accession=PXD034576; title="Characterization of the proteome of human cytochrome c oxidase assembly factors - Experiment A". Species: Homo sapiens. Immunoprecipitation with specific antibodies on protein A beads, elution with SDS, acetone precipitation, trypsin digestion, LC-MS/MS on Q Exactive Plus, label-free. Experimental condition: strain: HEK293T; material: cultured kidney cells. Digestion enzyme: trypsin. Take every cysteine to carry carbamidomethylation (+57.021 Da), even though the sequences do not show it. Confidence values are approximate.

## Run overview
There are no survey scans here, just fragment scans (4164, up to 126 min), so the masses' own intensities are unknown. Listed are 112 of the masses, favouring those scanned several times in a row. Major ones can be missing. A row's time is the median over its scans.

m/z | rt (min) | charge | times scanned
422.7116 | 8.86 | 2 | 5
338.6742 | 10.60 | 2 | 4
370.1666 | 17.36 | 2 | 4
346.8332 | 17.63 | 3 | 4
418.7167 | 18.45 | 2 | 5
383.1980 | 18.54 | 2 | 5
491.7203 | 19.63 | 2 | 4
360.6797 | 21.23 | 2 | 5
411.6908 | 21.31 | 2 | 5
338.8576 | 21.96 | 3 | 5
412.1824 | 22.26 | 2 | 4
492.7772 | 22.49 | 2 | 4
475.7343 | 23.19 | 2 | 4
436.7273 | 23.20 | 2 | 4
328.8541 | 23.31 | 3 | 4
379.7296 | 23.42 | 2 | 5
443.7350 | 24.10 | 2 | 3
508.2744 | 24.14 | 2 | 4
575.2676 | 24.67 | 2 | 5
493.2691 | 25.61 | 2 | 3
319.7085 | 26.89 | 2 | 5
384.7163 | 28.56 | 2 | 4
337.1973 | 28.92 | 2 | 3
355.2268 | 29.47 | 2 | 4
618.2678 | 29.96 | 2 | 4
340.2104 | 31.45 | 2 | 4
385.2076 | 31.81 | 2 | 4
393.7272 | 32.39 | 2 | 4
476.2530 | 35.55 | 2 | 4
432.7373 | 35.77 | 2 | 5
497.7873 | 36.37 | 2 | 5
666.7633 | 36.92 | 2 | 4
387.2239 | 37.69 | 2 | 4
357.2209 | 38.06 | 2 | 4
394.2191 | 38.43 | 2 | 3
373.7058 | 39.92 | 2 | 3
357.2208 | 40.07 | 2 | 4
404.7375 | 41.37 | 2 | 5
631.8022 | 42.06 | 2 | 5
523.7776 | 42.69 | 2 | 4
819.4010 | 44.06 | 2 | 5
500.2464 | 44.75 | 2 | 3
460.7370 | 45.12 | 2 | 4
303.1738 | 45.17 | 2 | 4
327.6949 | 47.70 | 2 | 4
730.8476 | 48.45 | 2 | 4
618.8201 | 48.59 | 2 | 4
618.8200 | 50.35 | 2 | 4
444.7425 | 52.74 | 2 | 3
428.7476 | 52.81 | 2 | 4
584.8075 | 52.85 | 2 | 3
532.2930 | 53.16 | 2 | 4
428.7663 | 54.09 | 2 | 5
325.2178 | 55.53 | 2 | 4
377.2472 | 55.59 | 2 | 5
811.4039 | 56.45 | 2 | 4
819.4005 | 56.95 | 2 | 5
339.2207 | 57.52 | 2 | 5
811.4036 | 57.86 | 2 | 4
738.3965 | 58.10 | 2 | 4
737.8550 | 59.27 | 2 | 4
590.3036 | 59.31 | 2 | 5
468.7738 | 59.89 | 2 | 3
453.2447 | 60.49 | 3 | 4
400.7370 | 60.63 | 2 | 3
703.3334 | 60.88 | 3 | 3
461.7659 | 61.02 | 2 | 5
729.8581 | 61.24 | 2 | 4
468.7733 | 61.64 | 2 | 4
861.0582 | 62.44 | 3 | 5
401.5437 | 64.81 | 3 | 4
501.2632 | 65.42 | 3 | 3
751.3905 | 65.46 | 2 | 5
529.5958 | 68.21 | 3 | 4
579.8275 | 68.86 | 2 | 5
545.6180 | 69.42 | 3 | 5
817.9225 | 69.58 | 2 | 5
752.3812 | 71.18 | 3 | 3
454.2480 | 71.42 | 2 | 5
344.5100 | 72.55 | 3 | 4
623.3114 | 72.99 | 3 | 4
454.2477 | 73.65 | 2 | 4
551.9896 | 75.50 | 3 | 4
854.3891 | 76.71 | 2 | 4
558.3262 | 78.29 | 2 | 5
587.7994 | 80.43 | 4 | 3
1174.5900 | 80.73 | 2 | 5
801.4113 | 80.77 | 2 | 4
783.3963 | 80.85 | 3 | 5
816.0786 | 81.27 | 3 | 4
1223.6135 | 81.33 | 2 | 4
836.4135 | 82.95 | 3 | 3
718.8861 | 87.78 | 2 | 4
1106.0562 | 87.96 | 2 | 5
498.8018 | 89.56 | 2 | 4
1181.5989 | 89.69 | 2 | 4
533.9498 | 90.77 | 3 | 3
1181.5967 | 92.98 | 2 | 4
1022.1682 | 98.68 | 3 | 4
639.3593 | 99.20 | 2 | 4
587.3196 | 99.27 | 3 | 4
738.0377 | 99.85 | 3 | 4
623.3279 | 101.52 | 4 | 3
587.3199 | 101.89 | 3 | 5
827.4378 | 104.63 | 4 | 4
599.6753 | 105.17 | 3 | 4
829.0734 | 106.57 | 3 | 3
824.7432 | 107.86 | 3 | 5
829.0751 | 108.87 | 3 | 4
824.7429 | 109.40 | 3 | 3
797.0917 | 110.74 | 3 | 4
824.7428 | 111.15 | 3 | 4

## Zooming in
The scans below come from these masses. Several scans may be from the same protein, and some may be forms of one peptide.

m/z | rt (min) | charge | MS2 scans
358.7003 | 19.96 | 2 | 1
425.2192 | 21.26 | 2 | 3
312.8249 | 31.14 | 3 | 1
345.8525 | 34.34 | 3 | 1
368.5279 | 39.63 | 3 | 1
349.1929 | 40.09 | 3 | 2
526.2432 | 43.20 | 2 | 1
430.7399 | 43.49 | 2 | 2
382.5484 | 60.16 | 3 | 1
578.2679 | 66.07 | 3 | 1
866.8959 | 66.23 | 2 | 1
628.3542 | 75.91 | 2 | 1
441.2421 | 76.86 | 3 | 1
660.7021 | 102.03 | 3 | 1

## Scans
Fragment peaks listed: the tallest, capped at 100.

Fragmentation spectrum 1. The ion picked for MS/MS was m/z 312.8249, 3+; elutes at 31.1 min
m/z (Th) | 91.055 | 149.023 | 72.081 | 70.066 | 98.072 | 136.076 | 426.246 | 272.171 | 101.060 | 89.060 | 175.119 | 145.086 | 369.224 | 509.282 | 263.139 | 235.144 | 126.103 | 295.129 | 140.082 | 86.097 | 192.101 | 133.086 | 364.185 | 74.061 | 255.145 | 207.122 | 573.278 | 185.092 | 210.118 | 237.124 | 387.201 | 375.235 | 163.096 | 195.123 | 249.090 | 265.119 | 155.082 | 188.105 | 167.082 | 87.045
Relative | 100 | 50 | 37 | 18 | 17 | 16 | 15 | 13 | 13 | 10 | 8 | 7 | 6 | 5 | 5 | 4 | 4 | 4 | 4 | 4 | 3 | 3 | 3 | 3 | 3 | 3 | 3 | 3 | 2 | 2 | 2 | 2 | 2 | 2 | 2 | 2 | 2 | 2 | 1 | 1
Fragment ions:
70.066,P immonium
72.081,V immonium
74.061,T immonium
136.076,Y immonium
175.119,y1
235.144,a2
255.145,y2-17
263.139,b2
272.171,y2
364.185,b3
369.224,y3
426.246,y4
509.282,y5-64
573.278,y5
First choice: VYTM[Oxidation]GPPR
Probability: 99%

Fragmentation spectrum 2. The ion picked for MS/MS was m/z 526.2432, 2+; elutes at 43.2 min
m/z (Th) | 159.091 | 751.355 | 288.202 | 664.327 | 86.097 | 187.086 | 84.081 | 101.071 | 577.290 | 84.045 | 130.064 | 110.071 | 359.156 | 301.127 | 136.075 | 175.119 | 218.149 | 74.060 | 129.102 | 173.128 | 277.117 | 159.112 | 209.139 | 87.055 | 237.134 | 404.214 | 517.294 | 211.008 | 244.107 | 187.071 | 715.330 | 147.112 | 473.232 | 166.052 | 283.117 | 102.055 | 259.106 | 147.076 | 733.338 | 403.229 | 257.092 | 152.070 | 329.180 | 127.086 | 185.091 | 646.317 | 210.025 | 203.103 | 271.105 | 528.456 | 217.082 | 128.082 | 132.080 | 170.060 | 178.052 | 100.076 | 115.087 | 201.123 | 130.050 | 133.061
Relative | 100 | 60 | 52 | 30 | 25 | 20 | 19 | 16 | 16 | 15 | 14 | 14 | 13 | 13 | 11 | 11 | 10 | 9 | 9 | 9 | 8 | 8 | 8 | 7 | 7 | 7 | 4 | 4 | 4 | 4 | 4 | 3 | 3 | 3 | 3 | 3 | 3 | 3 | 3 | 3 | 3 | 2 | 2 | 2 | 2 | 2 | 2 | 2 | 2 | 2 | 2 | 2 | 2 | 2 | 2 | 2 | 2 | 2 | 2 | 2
Fragment ions: none
First choice: unassigned

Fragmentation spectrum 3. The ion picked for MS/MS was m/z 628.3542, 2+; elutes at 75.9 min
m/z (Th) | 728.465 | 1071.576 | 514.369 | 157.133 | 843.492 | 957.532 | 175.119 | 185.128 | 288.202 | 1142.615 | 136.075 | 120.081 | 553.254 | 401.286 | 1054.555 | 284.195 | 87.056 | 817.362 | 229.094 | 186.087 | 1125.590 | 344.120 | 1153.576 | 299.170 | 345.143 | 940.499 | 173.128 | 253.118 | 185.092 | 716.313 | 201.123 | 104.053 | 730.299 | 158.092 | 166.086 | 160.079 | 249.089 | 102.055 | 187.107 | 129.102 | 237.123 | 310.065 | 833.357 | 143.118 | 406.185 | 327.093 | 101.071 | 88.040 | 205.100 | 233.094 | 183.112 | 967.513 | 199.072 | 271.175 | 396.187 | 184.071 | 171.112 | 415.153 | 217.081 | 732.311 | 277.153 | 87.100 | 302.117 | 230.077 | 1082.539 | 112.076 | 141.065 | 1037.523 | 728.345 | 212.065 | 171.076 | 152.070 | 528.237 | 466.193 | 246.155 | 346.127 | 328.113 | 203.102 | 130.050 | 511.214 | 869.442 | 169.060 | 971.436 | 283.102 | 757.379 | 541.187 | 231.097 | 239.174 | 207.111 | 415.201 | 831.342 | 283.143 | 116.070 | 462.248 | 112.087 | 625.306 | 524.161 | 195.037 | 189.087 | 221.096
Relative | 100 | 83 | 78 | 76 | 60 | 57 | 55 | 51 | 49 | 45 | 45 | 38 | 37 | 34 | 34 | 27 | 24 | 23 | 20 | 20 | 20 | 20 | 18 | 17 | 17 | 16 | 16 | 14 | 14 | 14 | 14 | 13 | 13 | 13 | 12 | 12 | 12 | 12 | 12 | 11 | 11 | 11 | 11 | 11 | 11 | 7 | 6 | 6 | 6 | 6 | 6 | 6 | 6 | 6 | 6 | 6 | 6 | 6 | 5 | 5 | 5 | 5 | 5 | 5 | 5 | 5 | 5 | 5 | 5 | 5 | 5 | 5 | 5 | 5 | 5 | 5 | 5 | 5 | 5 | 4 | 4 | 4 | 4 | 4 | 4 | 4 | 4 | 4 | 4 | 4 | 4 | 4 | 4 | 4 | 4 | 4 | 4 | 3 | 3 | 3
Fragment ions:
87.056,N immonium
88.040,D immonium
112.087,R-17 immonium
157.133,a2
158.092,y1-17
175.119,y1
185.128,b2
186.087,internal AN
229.094,internal NN
230.077,internal ND
271.175,a3
288.202,y2
299.170,b3
344.120,internal NND
396.187,b4-17
401.286,y3
415.153,internal ANND
511.214,b5-17
514.369,y4
528.237,b5
728.465,y6
843.492,y7
940.499,y8-17
957.532,y8
1054.555,y9-17
1071.576,y9
1125.590,y10-17
1142.615,y10
First choice: IANNDVDLIIR
Probability: 99%
From: Branched-chain alpha-ketoacid dehydrogenase kinase (BCKDK, O14874)

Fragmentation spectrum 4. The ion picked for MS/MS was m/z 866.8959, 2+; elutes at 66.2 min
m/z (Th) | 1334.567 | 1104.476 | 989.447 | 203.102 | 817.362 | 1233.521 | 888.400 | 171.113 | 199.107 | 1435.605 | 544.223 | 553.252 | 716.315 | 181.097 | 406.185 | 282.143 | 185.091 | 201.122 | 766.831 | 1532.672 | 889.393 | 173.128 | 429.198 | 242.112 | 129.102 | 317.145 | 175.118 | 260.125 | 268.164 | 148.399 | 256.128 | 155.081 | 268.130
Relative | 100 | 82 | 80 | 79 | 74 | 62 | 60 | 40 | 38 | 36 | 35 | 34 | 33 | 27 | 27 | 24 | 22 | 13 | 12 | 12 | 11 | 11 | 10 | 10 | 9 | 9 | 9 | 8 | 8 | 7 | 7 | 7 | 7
Fragment ions:
171.113,internal PT-28
173.128,internal SL-28
175.118,y1
181.097,internal PT-18
199.107,internal PT
201.122,internal SL
406.185,y3
544.223,y9-17^2+
553.252,y4
716.315,y5
817.362,y6
888.400,y7
989.447,y8
1104.476,y9
1233.521,y10
1334.567,y11
First choice: TSLPTEDTATYFCAR
Probability: 95%

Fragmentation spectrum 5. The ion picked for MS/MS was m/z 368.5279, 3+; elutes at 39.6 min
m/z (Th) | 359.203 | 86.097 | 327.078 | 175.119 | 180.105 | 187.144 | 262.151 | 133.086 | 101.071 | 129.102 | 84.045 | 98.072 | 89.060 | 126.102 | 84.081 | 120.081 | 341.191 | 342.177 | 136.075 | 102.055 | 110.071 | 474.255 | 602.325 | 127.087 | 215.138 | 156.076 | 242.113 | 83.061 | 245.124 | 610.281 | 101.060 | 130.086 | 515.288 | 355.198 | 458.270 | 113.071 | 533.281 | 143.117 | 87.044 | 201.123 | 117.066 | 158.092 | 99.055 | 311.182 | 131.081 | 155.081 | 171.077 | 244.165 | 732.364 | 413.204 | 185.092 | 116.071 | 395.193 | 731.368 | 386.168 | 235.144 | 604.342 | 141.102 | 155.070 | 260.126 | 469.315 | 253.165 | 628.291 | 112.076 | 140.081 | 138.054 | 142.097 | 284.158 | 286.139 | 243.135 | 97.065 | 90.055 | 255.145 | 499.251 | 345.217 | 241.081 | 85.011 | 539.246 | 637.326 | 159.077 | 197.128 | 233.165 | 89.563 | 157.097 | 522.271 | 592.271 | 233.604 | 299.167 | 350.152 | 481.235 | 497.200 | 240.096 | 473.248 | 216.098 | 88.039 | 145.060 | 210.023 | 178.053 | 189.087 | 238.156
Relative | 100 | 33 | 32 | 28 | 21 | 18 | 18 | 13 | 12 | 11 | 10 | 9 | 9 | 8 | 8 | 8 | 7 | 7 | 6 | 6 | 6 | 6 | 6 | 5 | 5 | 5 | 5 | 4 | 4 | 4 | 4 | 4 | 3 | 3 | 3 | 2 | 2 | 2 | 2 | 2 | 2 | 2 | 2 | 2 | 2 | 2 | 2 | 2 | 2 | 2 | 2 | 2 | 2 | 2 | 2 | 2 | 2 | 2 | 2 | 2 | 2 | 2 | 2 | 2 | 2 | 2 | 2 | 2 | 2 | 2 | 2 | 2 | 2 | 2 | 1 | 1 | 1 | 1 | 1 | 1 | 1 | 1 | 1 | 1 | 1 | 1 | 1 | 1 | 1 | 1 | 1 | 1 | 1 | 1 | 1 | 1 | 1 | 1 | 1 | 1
Fragment ions:
84.045,E-18 immonium
86.097,L/I immonium
102.055,E immonium
117.066,internal SG-28
129.102,internal GV-28
131.081,a2
145.060,internal SG
157.097,internal GV
158.092,y1-17
159.077,b2
171.077,internal ST-18
175.119,y1
180.105,y3^2+
185.092,internal PS
187.144,internal TL-28
189.087,internal ST
197.128,internal VP
215.138,internal TL
242.113,b3-18
243.135,internal LE
245.124,y2-17
260.126,b3
262.151,y2
284.158,internal VPS
341.191,y3-18
342.177,y3-17
355.198,b4-18
359.203,y3
458.270,y4
473.248,y9^2+
515.288,y5
602.325,y6
628.291,b7-18
731.368,y7
First choice: ASTLESGVPSR
Probability: 99%

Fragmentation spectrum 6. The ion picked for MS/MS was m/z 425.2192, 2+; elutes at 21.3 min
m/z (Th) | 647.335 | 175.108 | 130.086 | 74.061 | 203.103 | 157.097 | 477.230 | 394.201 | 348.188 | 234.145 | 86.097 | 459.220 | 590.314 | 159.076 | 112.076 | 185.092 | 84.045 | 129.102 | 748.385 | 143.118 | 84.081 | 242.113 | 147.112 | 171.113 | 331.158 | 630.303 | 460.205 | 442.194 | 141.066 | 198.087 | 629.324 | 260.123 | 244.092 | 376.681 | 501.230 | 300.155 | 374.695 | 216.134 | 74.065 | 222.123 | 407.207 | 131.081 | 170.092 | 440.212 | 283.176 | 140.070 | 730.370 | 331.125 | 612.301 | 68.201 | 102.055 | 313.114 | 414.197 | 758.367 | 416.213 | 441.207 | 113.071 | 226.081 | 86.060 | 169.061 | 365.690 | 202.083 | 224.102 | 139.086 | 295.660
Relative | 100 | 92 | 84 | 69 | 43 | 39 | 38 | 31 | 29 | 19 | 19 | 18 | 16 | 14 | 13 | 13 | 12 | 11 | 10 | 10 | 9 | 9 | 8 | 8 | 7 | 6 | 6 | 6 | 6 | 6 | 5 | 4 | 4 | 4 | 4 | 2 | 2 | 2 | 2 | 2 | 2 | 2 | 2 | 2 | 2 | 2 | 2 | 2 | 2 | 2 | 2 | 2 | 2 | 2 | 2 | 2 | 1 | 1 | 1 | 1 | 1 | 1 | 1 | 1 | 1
Fragment ions:
74.061,a1
84.045,E-18 immonium
84.081,K-17 immonium
86.097,L/I immonium
102.055,E immonium
129.102,y1-18
130.086,y1-17
131.081,internal TG-28
141.066,internal TG-18
143.118,internal GI-28
147.112,y1
159.076,internal TG
171.113,internal GI
175.108,a2
185.092,b2-18
202.083,internal NS
203.103,b2
216.134,y2-18
226.081,internal EN-18
234.145,y2
242.113,b3-18
244.092,internal EN
260.123,b3
295.660,y5^2+
300.155,internal GIE
313.114,internal ENS-18
331.125,internal ENS
331.158,y3-17
348.188,y3
365.690,y7-18^2+
374.695,y7^2+
414.197,internal GIEN
416.213,precursor-18^2+
459.220,y4-18
460.205,y4-17
477.230,y4
590.314,y5
629.324,y6-18
630.303,y6-17
647.335,y6
730.370,y7-18
748.385,y7
First choice: TTGIENSK
Probability: 99%

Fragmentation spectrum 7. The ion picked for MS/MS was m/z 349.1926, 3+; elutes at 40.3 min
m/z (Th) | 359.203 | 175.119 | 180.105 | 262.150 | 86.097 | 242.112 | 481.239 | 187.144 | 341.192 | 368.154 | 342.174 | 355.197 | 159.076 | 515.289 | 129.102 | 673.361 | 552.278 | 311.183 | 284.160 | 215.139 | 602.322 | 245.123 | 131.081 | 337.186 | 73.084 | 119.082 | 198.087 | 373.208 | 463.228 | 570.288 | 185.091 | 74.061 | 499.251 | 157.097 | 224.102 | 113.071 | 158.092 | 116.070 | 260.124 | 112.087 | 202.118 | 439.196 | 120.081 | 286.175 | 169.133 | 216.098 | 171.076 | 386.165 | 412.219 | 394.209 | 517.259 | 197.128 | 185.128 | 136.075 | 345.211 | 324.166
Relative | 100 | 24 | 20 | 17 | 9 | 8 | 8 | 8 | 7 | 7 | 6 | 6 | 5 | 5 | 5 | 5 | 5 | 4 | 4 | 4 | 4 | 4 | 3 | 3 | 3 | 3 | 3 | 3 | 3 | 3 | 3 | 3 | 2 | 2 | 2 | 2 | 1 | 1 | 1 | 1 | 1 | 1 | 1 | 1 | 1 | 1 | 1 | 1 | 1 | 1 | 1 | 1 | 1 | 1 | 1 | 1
Fragment ions:
74.061,T immonium
86.097,L/I immonium
112.087,R-17 immonium
129.102,internal GV-28
131.081,a2
157.097,internal GV
158.092,y1-17
159.076,b2
169.133,internal VP-28
175.119,y1
180.105,y3^2+
185.091,internal PS
185.128,internal LA
187.144,internal TL-28
197.128,internal VP
198.087,internal ASG-18
215.139,internal TL
216.098,internal ASG
242.112,b3-18
245.123,y2-17
260.124,b3
262.150,y2
284.160,internal VPS
286.175,internal TLA
337.186,y7^2+
341.192,y3-18
342.174,y3-17
345.211,a4
355.197,b4-18
359.203,y3
373.208,b4
515.289,y5
570.288,b7-18
602.322,y6
673.361,y7
First choice: ASTLASGVPSR
Probability: 99%

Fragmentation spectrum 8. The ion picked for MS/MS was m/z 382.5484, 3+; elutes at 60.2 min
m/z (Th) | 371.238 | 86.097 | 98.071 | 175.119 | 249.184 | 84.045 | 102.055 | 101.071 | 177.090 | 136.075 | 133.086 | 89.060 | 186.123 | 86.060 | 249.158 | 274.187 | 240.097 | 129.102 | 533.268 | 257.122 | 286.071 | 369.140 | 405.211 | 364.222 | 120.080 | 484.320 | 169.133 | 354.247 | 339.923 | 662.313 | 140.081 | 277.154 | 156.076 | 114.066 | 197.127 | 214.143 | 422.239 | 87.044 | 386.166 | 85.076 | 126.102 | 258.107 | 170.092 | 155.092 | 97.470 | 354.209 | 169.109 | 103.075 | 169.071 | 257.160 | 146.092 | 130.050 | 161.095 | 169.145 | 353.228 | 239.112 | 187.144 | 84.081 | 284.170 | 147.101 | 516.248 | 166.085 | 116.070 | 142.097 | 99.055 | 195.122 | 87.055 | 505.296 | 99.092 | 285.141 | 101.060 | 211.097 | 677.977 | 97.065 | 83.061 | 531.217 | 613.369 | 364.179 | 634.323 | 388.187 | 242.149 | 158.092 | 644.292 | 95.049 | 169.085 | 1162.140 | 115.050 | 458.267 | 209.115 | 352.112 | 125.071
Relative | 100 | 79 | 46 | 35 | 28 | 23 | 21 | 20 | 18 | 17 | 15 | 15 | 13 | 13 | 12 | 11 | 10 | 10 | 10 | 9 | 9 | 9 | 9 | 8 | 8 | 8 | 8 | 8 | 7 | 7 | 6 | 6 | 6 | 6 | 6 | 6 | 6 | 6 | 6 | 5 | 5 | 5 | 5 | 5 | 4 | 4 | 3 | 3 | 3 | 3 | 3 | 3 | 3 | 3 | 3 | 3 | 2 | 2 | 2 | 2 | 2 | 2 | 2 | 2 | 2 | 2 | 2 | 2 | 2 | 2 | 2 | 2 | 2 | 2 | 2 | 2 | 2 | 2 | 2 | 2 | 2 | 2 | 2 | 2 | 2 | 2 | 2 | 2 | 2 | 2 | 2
Fragment ions:
84.045,E-18 immonium
86.097,L/I immonium
101.071,Q immonium
102.055,E immonium
136.075,Y immonium
158.092,y1-17
169.133,internal PV-28
175.119,y1
186.123,y3^2+
197.127,internal PV
240.097,internal QE-18
242.149,internal LQ
249.158,a2
257.122,internal QQ
257.160,y2-17
258.107,internal QE
274.187,y2
277.154,b2
353.228,y3-18
354.209,y3-17
371.238,y3
386.166,internal QQE
388.187,b3-17
405.211,b3
484.320,y4
516.248,b4-17
533.268,b4
613.369,y5
662.313,b5
First choice: YLQQELPVR
Probability: 99%
From: Branched-chain alpha-ketoacid dehydrogenase kinase (BCKDK, O14874)

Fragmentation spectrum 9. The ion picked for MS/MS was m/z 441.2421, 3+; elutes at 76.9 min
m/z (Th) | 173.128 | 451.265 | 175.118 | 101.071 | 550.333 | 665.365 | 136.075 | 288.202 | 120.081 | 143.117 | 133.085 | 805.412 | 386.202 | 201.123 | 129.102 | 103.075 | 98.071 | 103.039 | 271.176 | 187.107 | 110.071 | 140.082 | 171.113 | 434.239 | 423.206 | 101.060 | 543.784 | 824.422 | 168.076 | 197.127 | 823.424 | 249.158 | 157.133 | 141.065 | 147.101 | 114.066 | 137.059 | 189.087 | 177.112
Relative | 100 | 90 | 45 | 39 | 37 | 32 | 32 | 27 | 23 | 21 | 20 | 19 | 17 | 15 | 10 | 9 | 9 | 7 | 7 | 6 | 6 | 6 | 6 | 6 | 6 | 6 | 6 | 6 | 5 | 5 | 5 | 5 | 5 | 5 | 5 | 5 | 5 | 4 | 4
Fragment ions:
101.071,Q immonium
136.075,Y immonium
143.117,internal GI-28
171.113,internal GI
173.128,a2
175.118,y1
201.123,b2
271.176,y2-17
288.202,y2
386.202,b4
434.239,y3-17
451.265,y3
550.333,y4
665.365,y5
805.412,y7-18
823.424,y7
824.422,y7 M+1
First choice: SLQGIGTDVYLR
Probability: 99%
From: Branched-chain alpha-ketoacid dehydrogenase kinase (BCKDK, O14874)

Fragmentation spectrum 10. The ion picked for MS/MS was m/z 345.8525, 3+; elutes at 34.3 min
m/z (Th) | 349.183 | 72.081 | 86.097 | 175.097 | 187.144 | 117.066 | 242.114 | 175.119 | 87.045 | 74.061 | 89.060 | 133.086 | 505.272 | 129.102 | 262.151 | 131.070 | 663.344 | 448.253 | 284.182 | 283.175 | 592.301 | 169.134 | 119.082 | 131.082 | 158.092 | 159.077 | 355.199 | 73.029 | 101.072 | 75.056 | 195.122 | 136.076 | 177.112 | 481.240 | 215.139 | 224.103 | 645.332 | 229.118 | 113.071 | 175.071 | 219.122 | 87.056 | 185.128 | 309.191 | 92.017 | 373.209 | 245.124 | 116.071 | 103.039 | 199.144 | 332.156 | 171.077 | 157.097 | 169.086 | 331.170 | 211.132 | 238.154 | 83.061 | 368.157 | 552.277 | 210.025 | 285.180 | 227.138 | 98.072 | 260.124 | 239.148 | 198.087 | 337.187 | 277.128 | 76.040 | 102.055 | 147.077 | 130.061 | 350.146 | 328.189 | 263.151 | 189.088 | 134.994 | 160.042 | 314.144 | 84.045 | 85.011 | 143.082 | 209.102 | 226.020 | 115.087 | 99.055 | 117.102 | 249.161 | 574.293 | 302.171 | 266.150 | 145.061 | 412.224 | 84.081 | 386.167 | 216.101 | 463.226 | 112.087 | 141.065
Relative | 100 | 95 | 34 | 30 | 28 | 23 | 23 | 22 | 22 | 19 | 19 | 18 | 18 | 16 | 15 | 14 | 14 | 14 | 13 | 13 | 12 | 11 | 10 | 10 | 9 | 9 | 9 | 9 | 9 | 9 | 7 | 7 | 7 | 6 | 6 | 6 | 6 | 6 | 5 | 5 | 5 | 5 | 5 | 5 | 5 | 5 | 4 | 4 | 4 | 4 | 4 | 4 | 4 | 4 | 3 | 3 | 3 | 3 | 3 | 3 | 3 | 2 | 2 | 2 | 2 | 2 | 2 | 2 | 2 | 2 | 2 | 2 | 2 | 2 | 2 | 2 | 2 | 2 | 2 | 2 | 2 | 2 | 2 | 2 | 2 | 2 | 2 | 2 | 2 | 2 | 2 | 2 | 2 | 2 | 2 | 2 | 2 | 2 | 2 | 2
Fragment ions:
72.081,V immonium
74.061,T immonium
86.097,L/I immonium
112.087,R-17 immonium
117.066,internal SG-28
129.102,internal GV-28
131.082,a2
141.065,b2-18
145.061,internal SG
147.077,internal SS-28
157.097,internal GV
158.092,y1-17
159.077,b2
171.077,internal ST-18
175.071,internal SS
175.097,y3^2+
175.119,y1
185.128,internal LA
187.144,internal TL-28
189.088,internal ST
215.139,internal TL
242.114,b3-18
245.124,y2-17
260.124,b3
262.151,y2
302.171,internal STL
331.170,y3-18
332.156,y3-17
349.183,y3
355.199,b4-18
373.209,b4
448.253,y4
505.272,y5
574.293,y6-18
592.301,y6
645.332,y7-18
663.344,y7
First choice: ASTLASGVSSR
Probability: 99%

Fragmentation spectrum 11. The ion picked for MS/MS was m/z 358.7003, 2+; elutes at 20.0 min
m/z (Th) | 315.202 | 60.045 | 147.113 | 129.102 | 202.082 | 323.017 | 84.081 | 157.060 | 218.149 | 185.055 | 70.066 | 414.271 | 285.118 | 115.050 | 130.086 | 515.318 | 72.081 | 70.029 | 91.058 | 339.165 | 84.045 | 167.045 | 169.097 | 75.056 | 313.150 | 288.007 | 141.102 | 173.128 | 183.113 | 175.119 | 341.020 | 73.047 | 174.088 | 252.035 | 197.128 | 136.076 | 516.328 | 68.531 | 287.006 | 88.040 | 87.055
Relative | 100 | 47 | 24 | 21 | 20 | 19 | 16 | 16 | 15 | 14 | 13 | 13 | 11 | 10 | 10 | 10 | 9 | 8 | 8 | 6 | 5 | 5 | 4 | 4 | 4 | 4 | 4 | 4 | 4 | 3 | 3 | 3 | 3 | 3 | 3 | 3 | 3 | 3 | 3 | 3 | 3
Fragment ions:
60.045,a1
70.066,P immonium
72.081,V immonium
84.081,K-17 immonium
87.055,N immonium
129.102,y1-18
130.086,y1-17
141.102,internal PA-28
147.113,y1
169.097,internal PA
174.088,a2
185.055,b2-17
197.128,internal VP
202.082,b2
218.149,y2
285.118,b3-18
315.202,y3
414.271,y4
515.318,y5
First choice: SNTVPAK
Probability: 99%
From: Kappa-casein (CSN3, P02668, Bos taurus), a common contaminant

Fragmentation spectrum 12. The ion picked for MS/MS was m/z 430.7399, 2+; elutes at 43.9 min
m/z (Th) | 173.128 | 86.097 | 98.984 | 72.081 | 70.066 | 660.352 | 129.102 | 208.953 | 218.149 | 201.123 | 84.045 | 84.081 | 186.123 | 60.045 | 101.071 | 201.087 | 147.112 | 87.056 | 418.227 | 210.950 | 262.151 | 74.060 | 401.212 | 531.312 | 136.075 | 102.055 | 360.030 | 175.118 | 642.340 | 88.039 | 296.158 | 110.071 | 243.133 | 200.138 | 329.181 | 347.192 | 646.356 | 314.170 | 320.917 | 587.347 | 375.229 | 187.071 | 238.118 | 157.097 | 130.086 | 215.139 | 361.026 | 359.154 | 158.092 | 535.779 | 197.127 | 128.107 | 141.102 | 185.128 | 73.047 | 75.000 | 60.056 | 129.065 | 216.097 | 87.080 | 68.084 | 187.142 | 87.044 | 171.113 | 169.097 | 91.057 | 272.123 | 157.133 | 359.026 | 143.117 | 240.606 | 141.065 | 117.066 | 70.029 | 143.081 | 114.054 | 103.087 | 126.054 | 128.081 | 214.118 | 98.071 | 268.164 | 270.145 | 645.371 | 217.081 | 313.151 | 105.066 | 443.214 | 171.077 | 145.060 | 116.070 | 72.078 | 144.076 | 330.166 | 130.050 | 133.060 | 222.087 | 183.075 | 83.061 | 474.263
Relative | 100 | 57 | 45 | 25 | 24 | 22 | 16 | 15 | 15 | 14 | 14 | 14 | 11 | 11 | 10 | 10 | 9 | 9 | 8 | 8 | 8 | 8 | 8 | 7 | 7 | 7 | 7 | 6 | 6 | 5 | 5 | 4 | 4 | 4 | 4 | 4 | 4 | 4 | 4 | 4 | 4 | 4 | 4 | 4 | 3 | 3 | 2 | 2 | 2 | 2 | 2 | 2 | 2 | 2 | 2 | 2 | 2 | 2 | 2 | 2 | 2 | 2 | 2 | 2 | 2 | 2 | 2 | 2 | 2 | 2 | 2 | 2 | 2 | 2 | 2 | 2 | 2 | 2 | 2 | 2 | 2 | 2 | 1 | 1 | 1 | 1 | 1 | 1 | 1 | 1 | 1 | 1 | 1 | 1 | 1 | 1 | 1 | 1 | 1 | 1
Fragment ions:
60.045,a1
84.045,E-18 immonium
84.081,K-17 immonium
86.097,L/I immonium
102.055,E immonium
129.102,y1-18
130.086,y1-17
147.112,y1
173.128,a2
200.138,y2-18
201.123,b2
218.149,y2
272.123,internal AEA
296.158,internal ELA-18
314.170,internal ELA
329.181,y3-18
330.166,b3
347.192,y3
418.227,y4
443.214,internal ELAE
531.312,y5
642.340,y6-18
660.352,y6
First choice: SIELAEAK
Probability: 99%
From: Immunoglobulin G-binding protein G (spg, P06654, Streptococcus sp.), a common contaminant

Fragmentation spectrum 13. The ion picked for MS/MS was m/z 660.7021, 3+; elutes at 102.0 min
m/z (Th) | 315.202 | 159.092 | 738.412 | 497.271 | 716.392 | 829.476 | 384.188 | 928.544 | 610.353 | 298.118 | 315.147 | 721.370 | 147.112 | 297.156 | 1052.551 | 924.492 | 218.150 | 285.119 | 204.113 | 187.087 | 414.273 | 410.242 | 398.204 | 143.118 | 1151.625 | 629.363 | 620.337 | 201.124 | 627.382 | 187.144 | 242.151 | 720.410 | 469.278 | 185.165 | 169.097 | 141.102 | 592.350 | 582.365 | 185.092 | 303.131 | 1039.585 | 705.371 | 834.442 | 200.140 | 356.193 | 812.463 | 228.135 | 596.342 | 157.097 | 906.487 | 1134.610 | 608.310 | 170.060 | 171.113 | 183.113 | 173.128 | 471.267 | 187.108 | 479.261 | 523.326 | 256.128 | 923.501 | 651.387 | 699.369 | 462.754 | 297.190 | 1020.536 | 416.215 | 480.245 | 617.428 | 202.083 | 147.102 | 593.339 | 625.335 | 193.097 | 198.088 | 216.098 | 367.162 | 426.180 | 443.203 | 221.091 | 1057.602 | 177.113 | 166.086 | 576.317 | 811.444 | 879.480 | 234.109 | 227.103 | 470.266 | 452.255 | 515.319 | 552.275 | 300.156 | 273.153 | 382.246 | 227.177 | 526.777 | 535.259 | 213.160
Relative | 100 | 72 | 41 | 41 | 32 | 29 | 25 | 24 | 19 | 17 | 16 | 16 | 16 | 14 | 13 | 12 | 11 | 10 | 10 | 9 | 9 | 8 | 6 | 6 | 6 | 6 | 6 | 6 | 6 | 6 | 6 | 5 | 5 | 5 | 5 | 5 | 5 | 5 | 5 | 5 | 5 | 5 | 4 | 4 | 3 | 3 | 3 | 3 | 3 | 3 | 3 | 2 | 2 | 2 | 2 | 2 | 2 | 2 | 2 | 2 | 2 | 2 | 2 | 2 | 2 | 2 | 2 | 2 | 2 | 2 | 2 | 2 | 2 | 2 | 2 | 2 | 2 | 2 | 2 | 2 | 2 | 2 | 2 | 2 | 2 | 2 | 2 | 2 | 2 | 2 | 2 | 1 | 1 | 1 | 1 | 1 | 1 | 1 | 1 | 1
Relative to scan 11, this peptide measures about 1263.70 Da heavier. The peaks in common include scan 11's y1, y2, y3, y4 and y5.
Fragment ions:
141.102,internal PA-28
147.112,y1
157.097,a2
159.092,W immonium
169.097,internal PA
185.092,b2
185.165,internal VL-28
198.088,internal NT-18
200.140,y2-18
201.124,y2-17
202.083,internal SN
213.160,internal VL
216.098,internal NT
218.150,y2
227.177,internal IL
228.135,a3
242.151,internal QI
256.128,b3
285.119,internal SNT-18
297.156,internal PAQ
297.190,y3-18
303.131,internal SNT
315.147,internal QW
315.202,y3
356.193,a4
367.162,b4-17
384.188,b4
410.242,internal PAQI
414.273,y4
416.215,internal LSNT
443.203,internal QWQ
469.278,a5
479.261,b5-18
480.245,b5-17
497.271,b5
515.319,y5
523.326,internal PAQIL
592.350,b6-18
610.353,b6
629.363,y6
699.369,y7-17
716.392,y7
738.412,b7
829.476,y8
906.487,b8-18
924.492,b8
928.544,y9
1039.585,y10-17
1052.551,b9
1151.625,b10
First choice: SPAQILQWQVLSNTVPAK
Probability: 98%
From: Kappa-casein (CSN3, P02668, Bos taurus), a common contaminant

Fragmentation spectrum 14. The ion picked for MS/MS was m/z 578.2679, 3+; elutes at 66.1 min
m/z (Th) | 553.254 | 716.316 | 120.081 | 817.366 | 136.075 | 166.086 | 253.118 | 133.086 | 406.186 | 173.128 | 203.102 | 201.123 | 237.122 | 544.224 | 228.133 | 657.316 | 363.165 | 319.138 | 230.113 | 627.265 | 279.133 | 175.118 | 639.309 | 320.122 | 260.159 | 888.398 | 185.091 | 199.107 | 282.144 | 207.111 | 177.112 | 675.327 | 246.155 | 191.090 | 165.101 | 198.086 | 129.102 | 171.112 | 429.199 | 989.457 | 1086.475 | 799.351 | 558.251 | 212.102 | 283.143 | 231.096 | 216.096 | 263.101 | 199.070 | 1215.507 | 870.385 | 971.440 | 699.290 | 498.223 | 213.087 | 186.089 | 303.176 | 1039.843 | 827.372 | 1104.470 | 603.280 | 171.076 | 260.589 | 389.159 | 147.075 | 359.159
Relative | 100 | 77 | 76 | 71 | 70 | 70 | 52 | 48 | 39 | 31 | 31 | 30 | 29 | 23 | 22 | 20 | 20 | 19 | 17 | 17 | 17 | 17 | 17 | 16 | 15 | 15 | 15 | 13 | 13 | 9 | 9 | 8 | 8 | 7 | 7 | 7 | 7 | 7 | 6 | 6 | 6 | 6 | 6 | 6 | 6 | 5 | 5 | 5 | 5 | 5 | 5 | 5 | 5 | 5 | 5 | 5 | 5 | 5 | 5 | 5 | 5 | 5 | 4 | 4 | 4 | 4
Same neutral mass as scan 4, in a different charge state and at about the same time. Shared peaks include that scan's y1, y3, y4, y5, y6, y7, y8 and y9.
Fragment ions:
120.081,F immonium
136.075,Y immonium
171.076,b2-18
171.112,internal PT-28
173.128,internal SL-28
175.118,y1
199.107,internal PT
201.123,internal SL
203.102,internal TE-28
213.087,internal TE-18
231.096,internal TE
246.155,y2
389.159,y3-17
406.186,y3
544.224,y9-17^2+
553.254,y4
699.290,y5-17
716.316,y5
799.351,y6-18
817.366,y6
827.372,b8-18
870.385,y7-18
888.398,y7
971.440,y8-18
989.457,y8
1104.470,y9
1215.507,y10-18
First choice: TSLPTEDTATYFCAR
Probability: 99%

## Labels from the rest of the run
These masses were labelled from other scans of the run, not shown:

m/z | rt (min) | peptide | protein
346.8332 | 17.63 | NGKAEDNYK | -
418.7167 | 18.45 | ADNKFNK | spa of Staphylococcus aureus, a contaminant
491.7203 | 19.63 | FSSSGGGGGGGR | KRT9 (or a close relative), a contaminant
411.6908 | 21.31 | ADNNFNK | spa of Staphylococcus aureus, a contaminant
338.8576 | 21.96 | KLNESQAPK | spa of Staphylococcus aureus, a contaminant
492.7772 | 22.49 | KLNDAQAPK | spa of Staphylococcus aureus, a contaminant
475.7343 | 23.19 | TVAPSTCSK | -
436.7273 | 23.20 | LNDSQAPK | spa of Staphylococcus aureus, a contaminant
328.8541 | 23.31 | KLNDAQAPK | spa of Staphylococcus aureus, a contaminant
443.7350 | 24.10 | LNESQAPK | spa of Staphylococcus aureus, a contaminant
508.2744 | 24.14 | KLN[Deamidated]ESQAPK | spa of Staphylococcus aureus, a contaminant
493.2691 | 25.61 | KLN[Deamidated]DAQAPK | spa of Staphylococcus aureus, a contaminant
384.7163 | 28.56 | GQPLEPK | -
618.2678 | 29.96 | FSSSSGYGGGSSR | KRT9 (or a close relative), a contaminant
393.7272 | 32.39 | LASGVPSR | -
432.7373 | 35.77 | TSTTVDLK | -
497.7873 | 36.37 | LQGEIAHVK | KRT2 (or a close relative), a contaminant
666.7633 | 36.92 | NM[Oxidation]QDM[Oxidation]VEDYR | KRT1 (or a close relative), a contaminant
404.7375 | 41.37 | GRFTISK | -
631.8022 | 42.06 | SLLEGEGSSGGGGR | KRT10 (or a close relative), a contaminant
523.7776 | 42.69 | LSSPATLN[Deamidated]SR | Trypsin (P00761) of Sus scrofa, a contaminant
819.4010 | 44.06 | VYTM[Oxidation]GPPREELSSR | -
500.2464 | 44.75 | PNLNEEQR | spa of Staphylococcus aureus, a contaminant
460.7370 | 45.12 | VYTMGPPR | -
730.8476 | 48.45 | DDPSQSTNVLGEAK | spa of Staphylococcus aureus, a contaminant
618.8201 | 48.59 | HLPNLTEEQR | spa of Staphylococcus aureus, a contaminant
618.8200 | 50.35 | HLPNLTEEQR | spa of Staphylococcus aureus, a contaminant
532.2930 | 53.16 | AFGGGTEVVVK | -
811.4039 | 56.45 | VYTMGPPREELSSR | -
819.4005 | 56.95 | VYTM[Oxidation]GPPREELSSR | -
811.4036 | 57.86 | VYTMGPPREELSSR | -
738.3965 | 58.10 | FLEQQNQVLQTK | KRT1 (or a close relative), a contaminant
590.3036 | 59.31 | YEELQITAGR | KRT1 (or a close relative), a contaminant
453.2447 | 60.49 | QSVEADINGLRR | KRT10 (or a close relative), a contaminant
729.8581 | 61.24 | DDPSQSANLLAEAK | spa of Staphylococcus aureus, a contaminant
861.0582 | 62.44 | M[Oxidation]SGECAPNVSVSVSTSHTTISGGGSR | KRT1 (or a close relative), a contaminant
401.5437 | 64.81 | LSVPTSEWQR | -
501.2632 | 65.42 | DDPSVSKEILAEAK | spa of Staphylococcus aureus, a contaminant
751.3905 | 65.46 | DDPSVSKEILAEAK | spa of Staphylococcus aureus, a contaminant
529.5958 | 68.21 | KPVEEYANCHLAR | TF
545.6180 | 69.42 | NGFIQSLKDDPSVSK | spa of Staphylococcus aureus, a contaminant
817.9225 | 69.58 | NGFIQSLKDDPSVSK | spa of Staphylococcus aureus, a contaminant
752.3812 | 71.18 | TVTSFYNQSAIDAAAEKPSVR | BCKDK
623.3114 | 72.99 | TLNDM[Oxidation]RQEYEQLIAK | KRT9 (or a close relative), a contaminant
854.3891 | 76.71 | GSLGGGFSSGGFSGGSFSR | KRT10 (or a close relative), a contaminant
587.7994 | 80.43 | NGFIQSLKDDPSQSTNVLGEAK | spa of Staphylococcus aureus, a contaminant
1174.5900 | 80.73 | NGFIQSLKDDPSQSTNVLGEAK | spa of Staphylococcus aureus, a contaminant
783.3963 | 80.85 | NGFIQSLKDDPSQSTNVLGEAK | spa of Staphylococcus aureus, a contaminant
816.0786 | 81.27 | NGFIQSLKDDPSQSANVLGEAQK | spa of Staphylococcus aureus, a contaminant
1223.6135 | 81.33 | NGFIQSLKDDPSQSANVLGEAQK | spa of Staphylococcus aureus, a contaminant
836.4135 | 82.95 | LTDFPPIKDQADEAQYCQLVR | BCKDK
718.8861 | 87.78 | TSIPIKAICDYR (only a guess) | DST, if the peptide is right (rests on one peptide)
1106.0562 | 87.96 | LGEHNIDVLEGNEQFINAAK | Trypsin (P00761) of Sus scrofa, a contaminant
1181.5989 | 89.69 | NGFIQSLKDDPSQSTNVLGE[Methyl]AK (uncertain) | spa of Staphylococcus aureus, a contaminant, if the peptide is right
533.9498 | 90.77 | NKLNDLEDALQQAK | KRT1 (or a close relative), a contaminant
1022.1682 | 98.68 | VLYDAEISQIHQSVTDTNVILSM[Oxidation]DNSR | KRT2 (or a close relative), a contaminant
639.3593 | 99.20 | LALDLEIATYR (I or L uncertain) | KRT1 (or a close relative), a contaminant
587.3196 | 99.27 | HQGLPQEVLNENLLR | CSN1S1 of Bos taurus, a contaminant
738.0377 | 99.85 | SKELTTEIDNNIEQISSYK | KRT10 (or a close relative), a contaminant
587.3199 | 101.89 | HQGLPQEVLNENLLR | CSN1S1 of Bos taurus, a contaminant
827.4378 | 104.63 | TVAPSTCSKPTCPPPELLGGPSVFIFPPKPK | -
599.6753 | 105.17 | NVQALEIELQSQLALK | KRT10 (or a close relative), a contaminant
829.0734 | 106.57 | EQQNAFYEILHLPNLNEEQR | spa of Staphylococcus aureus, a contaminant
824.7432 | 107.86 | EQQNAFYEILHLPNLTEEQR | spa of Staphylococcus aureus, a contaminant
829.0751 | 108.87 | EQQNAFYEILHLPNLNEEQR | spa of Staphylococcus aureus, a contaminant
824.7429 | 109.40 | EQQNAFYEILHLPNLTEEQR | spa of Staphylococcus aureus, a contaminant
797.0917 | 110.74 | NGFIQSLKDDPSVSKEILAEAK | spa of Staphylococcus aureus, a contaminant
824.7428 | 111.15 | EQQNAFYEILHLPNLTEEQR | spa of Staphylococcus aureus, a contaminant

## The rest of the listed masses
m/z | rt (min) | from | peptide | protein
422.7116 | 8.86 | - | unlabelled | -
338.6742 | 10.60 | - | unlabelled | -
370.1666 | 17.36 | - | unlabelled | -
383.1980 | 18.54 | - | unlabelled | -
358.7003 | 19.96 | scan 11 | SNTVPAK | CSN3 of Bos taurus, a contaminant
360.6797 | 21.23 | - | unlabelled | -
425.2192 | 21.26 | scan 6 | TTGIENSK | -
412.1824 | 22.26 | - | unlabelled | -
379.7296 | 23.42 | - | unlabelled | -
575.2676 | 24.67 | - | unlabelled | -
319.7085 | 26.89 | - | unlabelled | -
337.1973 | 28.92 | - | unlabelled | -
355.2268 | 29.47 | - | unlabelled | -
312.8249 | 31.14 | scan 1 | VYTM[Oxidation]GPPR | -
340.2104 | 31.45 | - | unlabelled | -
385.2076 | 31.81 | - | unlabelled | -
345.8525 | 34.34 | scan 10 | ASTLASGVSSR | -
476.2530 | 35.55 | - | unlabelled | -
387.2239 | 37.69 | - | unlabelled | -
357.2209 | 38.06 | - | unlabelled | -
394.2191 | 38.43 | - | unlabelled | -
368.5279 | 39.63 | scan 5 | ASTLESGVPSR | -
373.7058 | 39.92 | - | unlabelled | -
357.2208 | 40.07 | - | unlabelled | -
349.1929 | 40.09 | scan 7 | ASTLASGVPSR | -
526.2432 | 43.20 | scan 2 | unlabelled | -
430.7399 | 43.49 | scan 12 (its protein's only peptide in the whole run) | SIELAEAK | spg of Streptococcus sp., a contaminant (rests on one peptide)
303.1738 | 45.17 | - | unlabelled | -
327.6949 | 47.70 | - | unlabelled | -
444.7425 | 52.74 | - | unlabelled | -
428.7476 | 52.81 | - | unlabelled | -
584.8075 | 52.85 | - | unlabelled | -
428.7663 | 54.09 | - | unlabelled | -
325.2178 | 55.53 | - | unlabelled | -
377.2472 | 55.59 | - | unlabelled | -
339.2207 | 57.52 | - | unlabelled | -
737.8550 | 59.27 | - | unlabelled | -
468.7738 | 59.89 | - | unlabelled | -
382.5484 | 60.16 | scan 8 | YLQQELPVR | BCKDK
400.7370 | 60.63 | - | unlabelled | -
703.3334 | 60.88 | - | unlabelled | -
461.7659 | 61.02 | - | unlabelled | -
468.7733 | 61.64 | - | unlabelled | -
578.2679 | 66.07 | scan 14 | TSLPTEDTATYFCAR | -
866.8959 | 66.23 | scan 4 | TSLPTEDTATYFCAR | -
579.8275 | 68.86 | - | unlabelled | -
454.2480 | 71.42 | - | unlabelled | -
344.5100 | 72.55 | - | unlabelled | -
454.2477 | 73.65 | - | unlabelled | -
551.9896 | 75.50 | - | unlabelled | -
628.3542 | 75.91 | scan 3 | IANNDVDLIIR | BCKDK
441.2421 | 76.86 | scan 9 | SLQGIGTDVYLR | BCKDK
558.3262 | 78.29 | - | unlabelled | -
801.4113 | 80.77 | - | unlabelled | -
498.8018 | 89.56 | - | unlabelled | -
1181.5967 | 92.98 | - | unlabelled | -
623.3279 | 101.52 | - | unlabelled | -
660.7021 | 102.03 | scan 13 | SPAQILQWQVLSNTVPAK | CSN3 of Bos taurus, a contaminant

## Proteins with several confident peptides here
- Scans 3, 8 and 9: 3 peptides of Branched-chain alpha-ketoacid dehydrogenase kinase (BCKDK, O14874). These scans cover residues 93-101, 302-312 and 388-399 of its 412 residues.
- Scans 11 and 13: 2 peptides of Kappa-casein (CSN3, P02668, Bos taurus), a common contaminant. These scans cover residues 90-107 of its 190 residues.